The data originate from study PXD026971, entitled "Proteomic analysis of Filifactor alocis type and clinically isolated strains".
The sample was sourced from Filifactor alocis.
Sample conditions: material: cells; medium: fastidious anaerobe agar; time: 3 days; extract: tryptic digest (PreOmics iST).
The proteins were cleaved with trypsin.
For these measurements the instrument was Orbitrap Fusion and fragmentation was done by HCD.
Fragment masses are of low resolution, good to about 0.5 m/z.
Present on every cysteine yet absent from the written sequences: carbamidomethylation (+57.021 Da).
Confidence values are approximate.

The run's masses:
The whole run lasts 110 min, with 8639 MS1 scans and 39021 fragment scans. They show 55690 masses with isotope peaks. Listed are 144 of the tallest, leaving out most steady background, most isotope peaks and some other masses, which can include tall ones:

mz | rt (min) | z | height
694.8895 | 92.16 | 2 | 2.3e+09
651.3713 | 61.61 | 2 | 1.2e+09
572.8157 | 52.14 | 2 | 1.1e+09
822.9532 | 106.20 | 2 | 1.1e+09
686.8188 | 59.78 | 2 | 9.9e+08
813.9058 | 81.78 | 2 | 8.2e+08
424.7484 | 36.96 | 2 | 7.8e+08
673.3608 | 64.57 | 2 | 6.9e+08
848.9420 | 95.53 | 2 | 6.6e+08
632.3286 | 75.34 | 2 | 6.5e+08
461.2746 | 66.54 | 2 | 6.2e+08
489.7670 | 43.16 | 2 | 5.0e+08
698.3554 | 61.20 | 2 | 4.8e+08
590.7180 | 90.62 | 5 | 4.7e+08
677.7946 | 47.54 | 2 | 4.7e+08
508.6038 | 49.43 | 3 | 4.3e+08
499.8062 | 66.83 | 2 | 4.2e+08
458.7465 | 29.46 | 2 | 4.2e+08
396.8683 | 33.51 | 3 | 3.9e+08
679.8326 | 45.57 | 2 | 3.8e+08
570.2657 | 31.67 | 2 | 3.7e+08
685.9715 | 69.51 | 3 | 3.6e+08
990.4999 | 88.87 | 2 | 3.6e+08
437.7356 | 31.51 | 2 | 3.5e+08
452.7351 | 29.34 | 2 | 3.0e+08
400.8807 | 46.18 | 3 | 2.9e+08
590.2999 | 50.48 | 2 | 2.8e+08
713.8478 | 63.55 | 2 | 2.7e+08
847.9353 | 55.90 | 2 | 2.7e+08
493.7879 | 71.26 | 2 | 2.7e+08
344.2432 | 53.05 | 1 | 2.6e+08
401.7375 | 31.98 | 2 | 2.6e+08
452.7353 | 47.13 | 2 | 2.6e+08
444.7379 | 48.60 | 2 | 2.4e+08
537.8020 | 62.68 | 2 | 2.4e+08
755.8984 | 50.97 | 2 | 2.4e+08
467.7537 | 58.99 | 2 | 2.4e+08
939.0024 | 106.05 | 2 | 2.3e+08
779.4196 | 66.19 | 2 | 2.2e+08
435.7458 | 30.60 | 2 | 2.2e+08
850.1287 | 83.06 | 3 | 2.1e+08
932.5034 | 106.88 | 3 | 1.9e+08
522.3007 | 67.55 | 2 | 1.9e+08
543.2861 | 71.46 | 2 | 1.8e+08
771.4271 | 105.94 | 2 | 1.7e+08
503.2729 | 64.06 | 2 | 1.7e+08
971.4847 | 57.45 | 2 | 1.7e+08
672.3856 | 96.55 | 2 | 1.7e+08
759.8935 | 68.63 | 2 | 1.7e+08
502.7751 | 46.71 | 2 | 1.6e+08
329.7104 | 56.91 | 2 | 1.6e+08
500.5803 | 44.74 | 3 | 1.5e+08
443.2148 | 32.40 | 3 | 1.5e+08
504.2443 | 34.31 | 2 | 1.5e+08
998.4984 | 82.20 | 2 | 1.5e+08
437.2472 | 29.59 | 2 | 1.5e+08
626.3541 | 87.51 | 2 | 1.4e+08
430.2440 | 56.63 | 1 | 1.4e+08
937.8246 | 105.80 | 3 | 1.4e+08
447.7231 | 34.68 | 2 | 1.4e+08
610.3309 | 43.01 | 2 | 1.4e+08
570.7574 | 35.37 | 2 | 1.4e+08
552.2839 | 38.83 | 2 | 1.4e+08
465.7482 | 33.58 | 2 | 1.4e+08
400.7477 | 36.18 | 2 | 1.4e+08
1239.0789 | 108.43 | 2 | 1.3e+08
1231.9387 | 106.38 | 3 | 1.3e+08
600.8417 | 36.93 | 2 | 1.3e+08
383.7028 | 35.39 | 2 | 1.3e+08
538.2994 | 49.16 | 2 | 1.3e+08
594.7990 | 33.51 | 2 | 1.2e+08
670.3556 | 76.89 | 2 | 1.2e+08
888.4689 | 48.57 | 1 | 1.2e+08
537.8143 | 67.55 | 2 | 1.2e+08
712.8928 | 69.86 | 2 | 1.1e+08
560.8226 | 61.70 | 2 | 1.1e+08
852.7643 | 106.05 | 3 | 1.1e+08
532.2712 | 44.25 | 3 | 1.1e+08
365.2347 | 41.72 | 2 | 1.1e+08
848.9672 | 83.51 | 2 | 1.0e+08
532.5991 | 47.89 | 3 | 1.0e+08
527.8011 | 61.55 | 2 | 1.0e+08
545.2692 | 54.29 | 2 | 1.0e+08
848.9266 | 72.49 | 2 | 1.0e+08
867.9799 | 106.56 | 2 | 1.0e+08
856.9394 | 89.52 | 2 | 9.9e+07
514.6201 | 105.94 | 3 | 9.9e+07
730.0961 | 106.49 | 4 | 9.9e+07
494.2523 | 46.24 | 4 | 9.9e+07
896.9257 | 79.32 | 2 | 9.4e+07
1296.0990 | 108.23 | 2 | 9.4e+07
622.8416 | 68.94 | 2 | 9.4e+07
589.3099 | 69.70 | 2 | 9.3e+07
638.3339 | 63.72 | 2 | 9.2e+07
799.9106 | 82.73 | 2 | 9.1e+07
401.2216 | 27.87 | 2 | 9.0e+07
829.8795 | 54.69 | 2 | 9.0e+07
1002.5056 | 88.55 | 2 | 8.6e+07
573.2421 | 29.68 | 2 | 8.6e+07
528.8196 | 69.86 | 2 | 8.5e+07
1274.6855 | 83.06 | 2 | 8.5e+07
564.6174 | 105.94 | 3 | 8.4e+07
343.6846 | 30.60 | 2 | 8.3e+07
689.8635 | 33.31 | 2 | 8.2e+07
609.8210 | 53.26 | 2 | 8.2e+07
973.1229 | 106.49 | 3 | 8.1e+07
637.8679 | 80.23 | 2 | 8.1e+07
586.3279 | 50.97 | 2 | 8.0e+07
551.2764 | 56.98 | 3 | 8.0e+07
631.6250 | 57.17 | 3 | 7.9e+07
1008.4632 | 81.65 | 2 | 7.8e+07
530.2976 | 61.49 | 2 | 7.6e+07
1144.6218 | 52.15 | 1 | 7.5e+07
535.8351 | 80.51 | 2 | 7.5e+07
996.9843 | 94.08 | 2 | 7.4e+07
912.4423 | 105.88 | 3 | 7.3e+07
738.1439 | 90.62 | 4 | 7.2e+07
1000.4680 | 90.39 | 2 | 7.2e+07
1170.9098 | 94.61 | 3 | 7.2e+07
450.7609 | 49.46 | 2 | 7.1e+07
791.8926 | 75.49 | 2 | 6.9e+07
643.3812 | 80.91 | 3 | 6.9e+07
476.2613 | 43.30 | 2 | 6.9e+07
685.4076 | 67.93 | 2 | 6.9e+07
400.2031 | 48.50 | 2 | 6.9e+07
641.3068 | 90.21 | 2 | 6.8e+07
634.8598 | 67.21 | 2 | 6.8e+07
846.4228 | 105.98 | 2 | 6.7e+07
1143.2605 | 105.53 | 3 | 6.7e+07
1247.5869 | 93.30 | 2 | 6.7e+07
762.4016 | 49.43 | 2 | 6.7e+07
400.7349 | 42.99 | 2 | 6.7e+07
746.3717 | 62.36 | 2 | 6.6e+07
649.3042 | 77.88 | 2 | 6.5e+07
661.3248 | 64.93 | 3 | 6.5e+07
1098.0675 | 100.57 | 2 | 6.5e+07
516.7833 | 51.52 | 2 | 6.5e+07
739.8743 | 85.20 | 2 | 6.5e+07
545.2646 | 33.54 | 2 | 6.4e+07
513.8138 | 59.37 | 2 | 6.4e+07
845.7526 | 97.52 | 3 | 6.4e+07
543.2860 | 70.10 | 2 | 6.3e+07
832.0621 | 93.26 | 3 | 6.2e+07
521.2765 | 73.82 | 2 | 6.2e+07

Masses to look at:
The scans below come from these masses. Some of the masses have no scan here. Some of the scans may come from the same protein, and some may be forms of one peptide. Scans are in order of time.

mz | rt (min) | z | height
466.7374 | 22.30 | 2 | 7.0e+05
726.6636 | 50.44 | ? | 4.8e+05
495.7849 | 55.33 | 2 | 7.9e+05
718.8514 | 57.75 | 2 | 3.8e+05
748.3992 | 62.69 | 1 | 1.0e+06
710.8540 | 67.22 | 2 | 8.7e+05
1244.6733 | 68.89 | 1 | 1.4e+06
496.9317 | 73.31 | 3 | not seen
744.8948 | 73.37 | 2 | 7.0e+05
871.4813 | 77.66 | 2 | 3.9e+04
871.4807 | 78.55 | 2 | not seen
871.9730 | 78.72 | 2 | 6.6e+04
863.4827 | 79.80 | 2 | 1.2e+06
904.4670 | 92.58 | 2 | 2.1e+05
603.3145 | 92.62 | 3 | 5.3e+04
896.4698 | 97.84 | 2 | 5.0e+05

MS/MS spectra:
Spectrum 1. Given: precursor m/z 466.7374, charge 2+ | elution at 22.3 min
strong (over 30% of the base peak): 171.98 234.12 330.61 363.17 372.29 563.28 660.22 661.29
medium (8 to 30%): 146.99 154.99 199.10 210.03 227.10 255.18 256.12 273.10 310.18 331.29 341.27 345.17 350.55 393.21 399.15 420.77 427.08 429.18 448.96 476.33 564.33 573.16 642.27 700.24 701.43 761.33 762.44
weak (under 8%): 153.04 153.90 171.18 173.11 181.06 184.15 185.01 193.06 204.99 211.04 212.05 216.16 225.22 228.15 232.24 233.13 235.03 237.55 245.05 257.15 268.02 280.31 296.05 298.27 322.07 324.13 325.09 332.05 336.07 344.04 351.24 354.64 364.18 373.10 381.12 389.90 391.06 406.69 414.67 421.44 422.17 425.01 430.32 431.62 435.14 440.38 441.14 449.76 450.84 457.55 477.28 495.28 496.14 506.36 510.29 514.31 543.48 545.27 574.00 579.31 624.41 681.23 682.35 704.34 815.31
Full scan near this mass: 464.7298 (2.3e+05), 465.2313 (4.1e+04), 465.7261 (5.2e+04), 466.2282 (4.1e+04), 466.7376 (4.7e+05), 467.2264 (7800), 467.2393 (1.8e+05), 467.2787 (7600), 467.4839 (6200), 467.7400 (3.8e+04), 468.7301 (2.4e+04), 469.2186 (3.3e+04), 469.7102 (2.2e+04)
Best candidate: GNTPSIESK
Probability correct: 99%
Close rivals: -
Source protein: ABC transporter, ATP-binding protein (HMPREF0389_01510, D6GTS1)
Peak assignments: 146.99 y1, 234.12 y2, 363.17 y3, 476.33 y4, 563.28 y5, 660.22 y6, 330.61 y6 2+, 761.33 y7, 171.98 b2, 273.10 b3, 345.17 y3-H2O, 545.27 y5-H2O, 642.27 y6-H2O, 372.29 y7-H2O 2+, 154.99 b2-NH3, 255.18 b3-H2O, 256.12 b3-NH3, 429.18 a5 or y8-H2O 2+, 364.18 y3 M+1, 477.28 y4 M+1, 564.33 y5 M+1, 661.29 y6 M+1, 762.44 y7 M+1

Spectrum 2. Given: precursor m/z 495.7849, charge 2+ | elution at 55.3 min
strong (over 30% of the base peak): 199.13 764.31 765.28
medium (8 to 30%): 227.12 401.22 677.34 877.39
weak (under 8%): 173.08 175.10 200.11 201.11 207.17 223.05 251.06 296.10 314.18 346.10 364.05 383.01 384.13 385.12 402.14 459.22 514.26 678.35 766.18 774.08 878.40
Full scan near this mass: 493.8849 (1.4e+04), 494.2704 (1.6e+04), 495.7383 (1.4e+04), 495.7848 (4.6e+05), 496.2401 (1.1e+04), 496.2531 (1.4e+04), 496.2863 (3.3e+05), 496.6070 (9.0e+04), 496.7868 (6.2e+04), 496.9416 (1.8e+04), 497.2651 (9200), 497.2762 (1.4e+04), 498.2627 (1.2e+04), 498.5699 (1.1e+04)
Best candidate: IISYLPER
Probability correct: 99%
Close rivals: -
Source protein: ABC transporter, ATP-binding protein (HMPREF0389_01510, D6GTS1)
Peak assignments: 175.10 y1, 401.22 y3, 514.26 y4, 677.34 y5, 764.31 y6, 877.39 y7, 227.12 b2, 314.18 b3, 384.13 y3-NH3, 459.22 b4-H2O, 199.13 a2, 385.12 y3-NH3 M+1, 402.14 y3 M+1, 678.35 y5 M+1, 765.28 y6 M+1, 878.40 y7 M+1

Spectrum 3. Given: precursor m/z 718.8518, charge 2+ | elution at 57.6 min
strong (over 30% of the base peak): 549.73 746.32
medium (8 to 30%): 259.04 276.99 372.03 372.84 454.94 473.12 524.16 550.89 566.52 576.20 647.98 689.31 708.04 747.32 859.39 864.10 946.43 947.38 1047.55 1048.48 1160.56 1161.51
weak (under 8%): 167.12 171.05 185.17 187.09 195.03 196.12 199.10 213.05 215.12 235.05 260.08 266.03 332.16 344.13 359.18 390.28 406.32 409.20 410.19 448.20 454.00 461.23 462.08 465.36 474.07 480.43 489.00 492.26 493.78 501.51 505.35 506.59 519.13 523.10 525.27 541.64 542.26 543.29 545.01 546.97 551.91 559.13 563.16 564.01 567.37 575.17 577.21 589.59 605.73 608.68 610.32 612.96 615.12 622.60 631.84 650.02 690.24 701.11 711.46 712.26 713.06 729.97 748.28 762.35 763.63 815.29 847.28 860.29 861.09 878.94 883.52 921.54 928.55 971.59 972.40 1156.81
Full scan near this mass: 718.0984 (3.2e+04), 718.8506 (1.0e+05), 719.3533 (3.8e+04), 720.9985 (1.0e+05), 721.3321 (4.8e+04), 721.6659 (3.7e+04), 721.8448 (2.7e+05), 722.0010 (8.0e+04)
Best candidate: EM(+15.99)LTSLGIDENAK
Probability correct: 99%
Close rivals: -
Source protein: ABC transporter, ATP-binding protein (HMPREF0389_01510, D6GTS1)
Peak assignments: 332.16 y3, 461.23 y4, 576.20 y5, 689.31 y6, 746.32 y7, 859.39 y8, 946.43 y9, 1047.55 y10, 524.16 y10 2+, 1160.56 y11, 276.99 b2, 259.04 b2-H2O, 372.03 b3-H2O, 473.12 b4-H2O, 462.08 y4 M+1, 474.07 b4-H2O M+1, 577.21 y5 M+1, 747.32 y7 M+1, 860.29 y8 M+1, 1161.51 y11 M+1

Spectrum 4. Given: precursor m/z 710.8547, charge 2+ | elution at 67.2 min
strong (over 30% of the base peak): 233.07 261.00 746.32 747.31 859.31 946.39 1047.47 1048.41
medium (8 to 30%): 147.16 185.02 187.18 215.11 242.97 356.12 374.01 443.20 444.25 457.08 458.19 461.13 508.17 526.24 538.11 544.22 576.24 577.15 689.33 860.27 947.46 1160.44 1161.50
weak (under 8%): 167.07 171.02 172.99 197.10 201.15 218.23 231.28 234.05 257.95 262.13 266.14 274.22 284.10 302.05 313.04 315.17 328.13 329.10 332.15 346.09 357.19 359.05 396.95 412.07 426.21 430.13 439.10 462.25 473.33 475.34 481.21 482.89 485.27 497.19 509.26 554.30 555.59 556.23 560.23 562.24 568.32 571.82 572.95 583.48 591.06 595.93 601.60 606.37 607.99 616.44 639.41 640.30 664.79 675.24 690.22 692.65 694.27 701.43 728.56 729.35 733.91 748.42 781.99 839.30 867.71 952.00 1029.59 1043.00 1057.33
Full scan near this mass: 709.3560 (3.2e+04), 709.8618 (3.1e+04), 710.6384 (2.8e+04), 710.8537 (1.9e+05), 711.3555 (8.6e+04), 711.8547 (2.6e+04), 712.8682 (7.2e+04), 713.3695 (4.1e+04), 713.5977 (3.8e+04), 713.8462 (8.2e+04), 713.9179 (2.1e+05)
Compared with scan 3, this peptide measures about 15.99 Da lighter. Shared peaks include that scan's y4, y5, y6, y7, y8, y9, y10 and y11. Shifted by that mass: scan 3's b2 to 261.00.
Best candidate: EMLTSLGIDENAK
Probability correct: 99%
Close rivals: -
Source protein: ABC transporter, ATP-binding protein (HMPREF0389_01510, D6GTS1)
Peak assignments: 147.16 y1, 332.15 y3, 461.13 y4, 576.24 y5, 689.33 y6, 746.32 y7, 859.31 y8, 946.39 y9, 1047.47 y10, 1160.44 y11, 261.00 b2, 374.01 b3, 562.24 b5, 675.24 b6, 315.17 y3-NH3, 443.20 y4-H2O, 729.35 y7-NH3, 242.97 b2-H2O, 356.12 b3-H2O, 457.08 b4-H2O, 544.22 b5-H2O, 233.07 a2, 346.09 a3, 357.19 b3-H2O M+1, 462.25 y4 M+1, 577.15 y5 M+1, 690.22 y6 M+1, 747.31 y7 M+1, 860.27 y8 M+1, 947.46 y9 M+1, 1048.41 y10 M+1, 1161.50 y11 M+1

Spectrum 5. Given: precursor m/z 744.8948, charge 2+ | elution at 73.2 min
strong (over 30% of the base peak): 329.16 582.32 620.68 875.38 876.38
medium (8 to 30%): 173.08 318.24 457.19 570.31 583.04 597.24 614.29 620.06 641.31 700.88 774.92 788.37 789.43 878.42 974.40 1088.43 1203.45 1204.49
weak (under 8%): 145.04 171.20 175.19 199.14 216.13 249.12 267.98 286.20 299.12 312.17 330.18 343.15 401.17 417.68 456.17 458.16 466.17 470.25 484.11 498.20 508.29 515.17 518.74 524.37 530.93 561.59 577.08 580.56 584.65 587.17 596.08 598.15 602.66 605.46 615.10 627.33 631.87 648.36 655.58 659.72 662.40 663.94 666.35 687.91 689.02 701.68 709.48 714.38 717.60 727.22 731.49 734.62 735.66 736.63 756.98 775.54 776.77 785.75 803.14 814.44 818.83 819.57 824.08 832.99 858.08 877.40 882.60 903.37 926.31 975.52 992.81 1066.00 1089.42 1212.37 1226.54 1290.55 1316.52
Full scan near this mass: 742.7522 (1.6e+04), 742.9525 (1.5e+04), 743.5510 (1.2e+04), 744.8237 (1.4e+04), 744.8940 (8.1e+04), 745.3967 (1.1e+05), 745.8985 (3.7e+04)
Best candidate: TALDNVSFAIQPGR
Probability correct: 99%
Close rivals: -
Source protein: ABC transporter, ATP-binding protein (HMPREF0389_01510, D6GTS1)
Peak assignments: 175.19 y1, 329.16 y3, 457.19 y4, 570.31 y5, 641.31 y6, 788.37 y7, 875.38 y8, 974.40 y9, 1088.43 y10, 1203.45 y11, 173.08 b2, 286.20 b3, 401.17 b4, 515.17 b5, 614.29 b6, 498.20 b5-NH3, 597.24 b6-NH3, 145.04 a2, 458.16 y4 M+1, 598.15 b6-NH3 M+1, 615.10 b6 M+1, 789.43 y7 M+1, 876.38 y8 M+1, 975.52 y9 M+1, 1089.42 y10 M+1, 1204.49 y11 M+1

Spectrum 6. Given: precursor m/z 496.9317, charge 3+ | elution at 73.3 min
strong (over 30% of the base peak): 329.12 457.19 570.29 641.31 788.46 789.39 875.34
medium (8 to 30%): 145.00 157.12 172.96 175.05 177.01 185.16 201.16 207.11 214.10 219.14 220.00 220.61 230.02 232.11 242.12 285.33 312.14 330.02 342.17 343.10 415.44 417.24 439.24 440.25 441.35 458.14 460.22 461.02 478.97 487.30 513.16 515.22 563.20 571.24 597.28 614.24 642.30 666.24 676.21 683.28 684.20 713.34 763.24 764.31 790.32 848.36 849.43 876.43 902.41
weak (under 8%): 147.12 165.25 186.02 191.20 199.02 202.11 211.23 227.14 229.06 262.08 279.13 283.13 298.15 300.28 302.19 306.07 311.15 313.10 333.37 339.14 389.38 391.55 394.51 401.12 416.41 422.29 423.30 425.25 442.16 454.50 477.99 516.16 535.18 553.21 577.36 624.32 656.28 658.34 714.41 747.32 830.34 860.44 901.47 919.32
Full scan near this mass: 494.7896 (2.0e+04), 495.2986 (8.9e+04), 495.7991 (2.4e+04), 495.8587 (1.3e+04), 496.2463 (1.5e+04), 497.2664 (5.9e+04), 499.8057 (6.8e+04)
Same neutral mass as scan 5, at another charge and at about the same time. Shared peaks include that scan's b6, y1, y3, y4, y5, y6, y7 and y8.
Best candidate: TALDNVSFAIQPGR
Probability correct: 99%
Close rivals: -
Source protein: ABC transporter, ATP-binding protein (HMPREF0389_01510, D6GTS1)
Peak assignments: 175.05 y1, 232.11 y2, 329.12 y3, 457.19 y4, 570.29 y5, 641.31 y6, 788.46 y7, 875.34 y8, 172.96 b2, 401.12 b4, 515.22 b5, 614.24 b6, 848.36 b8, 919.32 b9, 460.22 b9 2+, 214.10 y2-H2O, 311.15 y3-H2O, 312.14 y3-NH3, 553.21 y5-NH3, 624.32 y6-NH3, 683.28 b7-H2O, 830.34 b8-H2O, 145.00 a2, 458.14 y4 M+1, 571.24 y5 M+1, 642.30 y6 M+1, 684.20 b7-H2O M+1, 876.43 y8 M+1

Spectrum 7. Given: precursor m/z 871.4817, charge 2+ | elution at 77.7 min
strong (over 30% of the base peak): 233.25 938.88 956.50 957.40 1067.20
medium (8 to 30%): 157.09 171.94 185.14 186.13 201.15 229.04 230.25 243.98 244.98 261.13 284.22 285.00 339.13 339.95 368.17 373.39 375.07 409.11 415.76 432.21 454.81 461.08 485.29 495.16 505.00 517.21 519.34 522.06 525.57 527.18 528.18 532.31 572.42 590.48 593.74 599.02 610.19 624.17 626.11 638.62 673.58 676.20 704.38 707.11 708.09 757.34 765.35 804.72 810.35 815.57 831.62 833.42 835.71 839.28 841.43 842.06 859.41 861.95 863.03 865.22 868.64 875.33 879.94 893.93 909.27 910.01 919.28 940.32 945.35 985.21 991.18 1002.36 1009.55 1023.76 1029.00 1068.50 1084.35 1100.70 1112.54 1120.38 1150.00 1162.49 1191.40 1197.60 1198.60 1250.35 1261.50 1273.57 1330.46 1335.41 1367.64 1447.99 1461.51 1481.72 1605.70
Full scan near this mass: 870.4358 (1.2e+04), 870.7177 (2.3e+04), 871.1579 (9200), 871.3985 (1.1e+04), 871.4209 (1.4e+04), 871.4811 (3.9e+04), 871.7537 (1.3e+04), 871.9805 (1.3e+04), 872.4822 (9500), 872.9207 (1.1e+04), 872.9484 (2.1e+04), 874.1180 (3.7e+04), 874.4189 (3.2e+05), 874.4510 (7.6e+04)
Best candidate: M(+15.99)INGLLQPDSGQVLIK
Probability correct: 99%
Close rivals: -
Source protein: ABC transporter, ATP-binding protein (HMPREF0389_01510, D6GTS1)
Peak assignments: 373.39 y3, 859.41 y8, 956.50 y9, 1084.35 y10, 1197.60 y11, 1367.64 y13, 1481.72 y14, 261.13 b2, 375.07 b3, 432.21 b4, 841.43 y8-H2O, 527.18 b5-H2O, 1068.50 b10-NH3, 233.25 a2, 517.21 a5, 957.40 y9 M+1

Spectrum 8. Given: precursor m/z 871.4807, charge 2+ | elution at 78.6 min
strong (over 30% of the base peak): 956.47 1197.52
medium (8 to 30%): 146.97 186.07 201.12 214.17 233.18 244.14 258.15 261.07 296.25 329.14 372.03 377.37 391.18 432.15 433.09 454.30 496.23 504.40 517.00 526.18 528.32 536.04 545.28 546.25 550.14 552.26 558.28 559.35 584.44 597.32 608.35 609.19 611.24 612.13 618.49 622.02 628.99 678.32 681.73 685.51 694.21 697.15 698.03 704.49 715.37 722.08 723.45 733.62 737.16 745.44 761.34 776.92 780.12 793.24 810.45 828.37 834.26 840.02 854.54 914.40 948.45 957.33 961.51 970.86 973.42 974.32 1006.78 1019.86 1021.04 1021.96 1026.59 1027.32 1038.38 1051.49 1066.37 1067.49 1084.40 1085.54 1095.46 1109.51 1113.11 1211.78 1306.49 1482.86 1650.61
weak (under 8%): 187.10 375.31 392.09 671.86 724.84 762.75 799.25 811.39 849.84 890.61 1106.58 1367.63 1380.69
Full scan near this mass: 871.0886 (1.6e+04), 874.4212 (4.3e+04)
Same precursor as scan 7. The peaks in common include that scan's b2, b3, b4, y9, y10, y11 and y13.
Best candidate: M(+15.99)INGLLQPDSGQVLIK
Probability correct: 99%
Close rivals: -
Source protein: ABC transporter, ATP-binding protein (HMPREF0389_01510, D6GTS1)
Peak assignments: 146.97 y1, 956.47 y9, 1084.40 y10, 1197.52 y11, 1367.63 y13, 261.07 b2, 375.31 b3, 432.15 b4, 545.28 b5, 1085.54 b10, 1482.86 b14, 454.30 y4-H2O, 528.32 b5-NH3, 233.18 a2, 957.33 y9 M+1

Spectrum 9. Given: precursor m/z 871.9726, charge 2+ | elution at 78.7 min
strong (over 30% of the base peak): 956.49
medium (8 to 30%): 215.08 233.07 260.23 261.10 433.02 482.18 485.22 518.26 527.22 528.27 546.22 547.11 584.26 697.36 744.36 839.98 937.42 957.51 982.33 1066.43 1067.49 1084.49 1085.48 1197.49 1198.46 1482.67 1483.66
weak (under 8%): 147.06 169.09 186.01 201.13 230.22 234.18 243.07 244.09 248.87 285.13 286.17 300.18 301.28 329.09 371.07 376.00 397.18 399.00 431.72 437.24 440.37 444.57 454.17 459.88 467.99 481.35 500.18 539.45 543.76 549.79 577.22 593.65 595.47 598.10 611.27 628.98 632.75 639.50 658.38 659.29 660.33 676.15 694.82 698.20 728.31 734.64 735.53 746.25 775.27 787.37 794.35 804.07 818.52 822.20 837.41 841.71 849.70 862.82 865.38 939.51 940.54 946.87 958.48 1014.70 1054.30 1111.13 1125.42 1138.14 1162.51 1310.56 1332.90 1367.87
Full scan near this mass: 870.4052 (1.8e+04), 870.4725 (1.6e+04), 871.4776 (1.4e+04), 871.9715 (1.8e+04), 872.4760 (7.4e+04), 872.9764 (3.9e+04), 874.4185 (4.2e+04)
Against scan 7, this peptide measures about 0.98 Da heavier. The peaks in common include that scan's b2, y9, y10 and y11.
Best candidate: M(+15.99)IN(+0.98)GLLQPDSGQVLIK
Probability correct: 99%
Close rivals: -
Source protein: ABC transporter, ATP-binding protein (HMPREF0389_01510, D6GTS1)
Peak assignments: 147.06 y1, 260.23 y2, 744.36 y7, 956.49 y9, 1084.49 y10, 1197.49 y11, 1310.56 y12, 1482.67 y14, 261.10 b2, 376.00 b3, 433.02 b4, 546.22 b5, 659.29 b6, 787.37 b7, 1483.66 b14, 454.17 y4-H2O, 939.51 y9-NH3, 1066.43 y10-H2O, 1067.49 y10-NH3, 528.27 b5-H2O, 982.33 b9-NH3, 1125.42 b11-H2O, 233.07 a2, 518.26 a5, 957.51 y9 M+1, 1085.48 y10 M+1, 1198.46 y11 M+1

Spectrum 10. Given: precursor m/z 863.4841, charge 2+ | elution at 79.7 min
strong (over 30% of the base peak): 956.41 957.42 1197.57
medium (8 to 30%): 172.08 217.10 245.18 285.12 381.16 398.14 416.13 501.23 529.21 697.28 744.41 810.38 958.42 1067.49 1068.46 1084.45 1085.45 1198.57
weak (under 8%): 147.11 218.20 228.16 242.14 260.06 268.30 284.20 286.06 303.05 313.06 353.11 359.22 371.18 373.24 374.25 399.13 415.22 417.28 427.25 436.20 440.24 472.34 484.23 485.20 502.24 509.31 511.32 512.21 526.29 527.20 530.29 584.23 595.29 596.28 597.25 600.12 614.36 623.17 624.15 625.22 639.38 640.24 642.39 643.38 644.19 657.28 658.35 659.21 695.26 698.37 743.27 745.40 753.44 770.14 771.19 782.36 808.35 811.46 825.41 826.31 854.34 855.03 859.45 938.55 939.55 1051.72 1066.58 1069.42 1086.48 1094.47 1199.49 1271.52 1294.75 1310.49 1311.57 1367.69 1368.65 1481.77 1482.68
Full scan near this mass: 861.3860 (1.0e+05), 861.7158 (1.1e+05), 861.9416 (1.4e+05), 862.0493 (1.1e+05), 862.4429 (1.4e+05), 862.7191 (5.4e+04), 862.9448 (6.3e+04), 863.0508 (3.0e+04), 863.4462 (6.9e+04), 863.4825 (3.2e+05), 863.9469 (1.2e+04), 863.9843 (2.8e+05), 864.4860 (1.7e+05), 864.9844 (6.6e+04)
Compared with scan 8, the neutral mass is about 15.99 Da lighter. Recurring here: scan 8's y1, y9, y10, y11 and y13. Shifted by that mass: that scan's b2 to 245.18, b3 to 359.22, b4 to 416.13, b5 to 529.21.
Best candidate: MINGLLQPDSGQVLIK
Probability correct: 99%
Close rivals: -
Source protein: ABC transporter, ATP-binding protein (HMPREF0389_01510, D6GTS1)
Peak assignments: 147.11 y1, 260.06 y2, 373.24 y3, 472.34 y4, 657.28 y6, 744.41 y7, 859.45 y8, 956.41 y9, 1084.45 y10, 1197.57 y11, 1367.69 y13, 1481.77 y14, 245.18 b2, 359.22 b3, 416.13 b4, 529.21 b5, 642.39 b6, 242.14 y2-H2O, 639.38 y6-H2O, 938.55 y9-H2O, 1066.58 y10-H2O, 1067.49 y10-NH3, 398.14 b4-H2O, 511.32 b5-H2O, 512.21 b5-NH3, 624.15 b6-H2O, 625.22 b6-NH3, 753.44 b7-NH3, 217.10 a2, 501.23 a5, 614.36 a6, 417.28 b4 M+1, 530.29 b5 M+1, 643.38 b6 M+1, 745.40 y7 M+1, 957.42 y9 M+1, 1068.46 y10-NH3 M+1, 1085.45 y10 M+1, 1198.57 y11 M+1, 1368.65 y13 M+1

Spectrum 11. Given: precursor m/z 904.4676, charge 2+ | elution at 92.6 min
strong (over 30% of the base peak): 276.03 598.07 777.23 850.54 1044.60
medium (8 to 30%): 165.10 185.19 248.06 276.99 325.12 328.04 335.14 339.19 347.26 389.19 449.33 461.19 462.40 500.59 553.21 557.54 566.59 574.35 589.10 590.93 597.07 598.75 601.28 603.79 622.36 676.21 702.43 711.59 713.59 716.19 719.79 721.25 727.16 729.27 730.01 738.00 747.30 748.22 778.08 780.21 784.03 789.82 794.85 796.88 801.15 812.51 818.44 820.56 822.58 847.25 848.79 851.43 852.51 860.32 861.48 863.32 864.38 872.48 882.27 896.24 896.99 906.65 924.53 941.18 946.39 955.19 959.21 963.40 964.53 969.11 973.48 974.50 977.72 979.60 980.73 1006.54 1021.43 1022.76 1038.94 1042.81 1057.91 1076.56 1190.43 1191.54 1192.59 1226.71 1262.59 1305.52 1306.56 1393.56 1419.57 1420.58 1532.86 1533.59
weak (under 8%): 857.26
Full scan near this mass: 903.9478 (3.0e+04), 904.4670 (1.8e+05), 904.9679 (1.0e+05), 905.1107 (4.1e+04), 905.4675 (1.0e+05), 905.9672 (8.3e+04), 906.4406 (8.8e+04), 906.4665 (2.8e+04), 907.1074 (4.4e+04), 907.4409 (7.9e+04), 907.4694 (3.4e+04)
Best candidate: M(+15.99)QINDNLLEFINVTK
Probability correct: 99%
Close rivals: -
Source protein: ABC transporter, ATP-binding protein (HMPREF0389_01510, D6GTS1)
Peak assignments: 347.26 y3, 461.19 y4, 574.35 y5, 721.25 y6, 850.54 y7, 963.40 y8, 1076.56 y9, 1305.52 y11, 1419.57 y12, 1532.86 y13, 276.03 b2, 389.19 b3, 248.06 y2 or a2, 851.43 y7 M+1, 964.53 y8 M+1, 1420.58 y12 M+1

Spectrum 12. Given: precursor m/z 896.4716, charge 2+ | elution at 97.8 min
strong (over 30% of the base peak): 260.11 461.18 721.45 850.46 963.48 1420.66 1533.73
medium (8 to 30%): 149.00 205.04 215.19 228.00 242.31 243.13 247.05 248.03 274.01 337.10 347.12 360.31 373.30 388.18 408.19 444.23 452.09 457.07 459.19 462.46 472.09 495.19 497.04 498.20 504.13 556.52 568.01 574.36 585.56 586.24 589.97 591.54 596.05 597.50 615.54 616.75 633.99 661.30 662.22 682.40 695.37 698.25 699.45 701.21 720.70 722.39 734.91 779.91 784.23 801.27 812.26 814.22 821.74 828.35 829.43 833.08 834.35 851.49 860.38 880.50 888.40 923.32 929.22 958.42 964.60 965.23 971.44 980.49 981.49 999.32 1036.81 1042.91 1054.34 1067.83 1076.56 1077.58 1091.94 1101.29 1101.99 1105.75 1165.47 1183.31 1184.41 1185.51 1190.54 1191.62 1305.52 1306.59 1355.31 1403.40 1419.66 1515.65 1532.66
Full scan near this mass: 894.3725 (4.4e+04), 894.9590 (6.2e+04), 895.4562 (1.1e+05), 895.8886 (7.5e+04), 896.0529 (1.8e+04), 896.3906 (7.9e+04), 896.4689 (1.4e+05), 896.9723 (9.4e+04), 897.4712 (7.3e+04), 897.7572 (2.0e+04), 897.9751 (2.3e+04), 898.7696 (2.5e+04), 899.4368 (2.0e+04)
Against scan 11, this peptide measures about 15.99 Da lighter. Recurring here: that scan's y5, y6, y7, y8, y9, y11, y12 and y13. Moved by the same mass: that scan's b2 to 260.11, b3 to 373.30.
Best candidate: MQINDNLLEFINVTK
Probability correct: 99%
Close rivals: -
Source protein: ABC transporter, ATP-binding protein (HMPREF0389_01510, D6GTS1)
Peak assignments: 248.03 y2, 347.12 y3, 461.18 y4, 574.36 y5, 721.45 y6, 850.46 y7, 963.48 y8, 1076.56 y9, 1190.54 y10, 596.05 y10 2+, 1305.52 y11, 1419.66 y12, 1532.66 y13, 260.11 b2, 373.30 b3, 243.13 b2-NH3, 698.25 b6-H2O, 812.26 b7-NH3, 1054.34 b9-NH3, 459.19 a4, 722.39 y6 M+1, 851.49 y7 M+1, 964.60 y8 M+1, 1077.58 y9 M+1, 1191.62 y10 M+1, 1306.59 y11 M+1, 1533.73 y13 M+1

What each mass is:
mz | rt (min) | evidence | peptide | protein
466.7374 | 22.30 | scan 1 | GNTPSIESK | ABC transporter, ATP-binding protein (D6GTS1)
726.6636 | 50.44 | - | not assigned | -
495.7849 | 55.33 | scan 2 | IISYLPER | ABC transporter, ATP-binding protein (D6GTS1)
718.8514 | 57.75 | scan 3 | EM(+15.99)LTSLGIDENAK | ABC transporter, ATP-binding protein (D6GTS1)
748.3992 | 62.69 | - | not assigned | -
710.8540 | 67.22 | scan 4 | EMLTSLGIDENAK | ABC transporter, ATP-binding protein (D6GTS1)
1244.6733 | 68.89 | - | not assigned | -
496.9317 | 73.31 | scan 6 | TALDNVSFAIQPGR | ABC transporter, ATP-binding protein (D6GTS1)
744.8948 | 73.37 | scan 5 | TALDNVSFAIQPGR | ABC transporter, ATP-binding protein (D6GTS1)
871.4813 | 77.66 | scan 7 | M(+15.99)INGLLQPDSGQVLIK | ABC transporter, ATP-binding protein (D6GTS1)
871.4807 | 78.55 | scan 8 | M(+15.99)INGLLQPDSGQVLIK | ABC transporter, ATP-binding protein (D6GTS1)
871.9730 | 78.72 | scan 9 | M(+15.99)IN(+0.98)GLLQPDSGQVLIK | ABC transporter, ATP-binding protein (D6GTS1)
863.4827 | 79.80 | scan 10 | MINGLLQPDSGQVLIK | ABC transporter, ATP-binding protein (D6GTS1)
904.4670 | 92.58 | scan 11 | M(+15.99)QINDNLLEFINVTK | ABC transporter, ATP-binding protein (D6GTS1)
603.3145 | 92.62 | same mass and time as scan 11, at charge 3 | M(+15.99)QINDNLLEFINVTK | ABC transporter, ATP-binding protein (D6GTS1)
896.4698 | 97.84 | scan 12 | MQINDNLLEFINVTK | ABC transporter, ATP-binding protein (D6GTS1)

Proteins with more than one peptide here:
- Scans 1, 2, 3, 4, 5, 6, 7, 8, 9, 10, 11 and 12: 6 peptides of ABC transporter, ATP-binding protein (HMPREF0389_01510, D6GTS1). These scans cover residues 1-15, 21-34, 52-76, 78-85 and 115-127 of its 235 residues.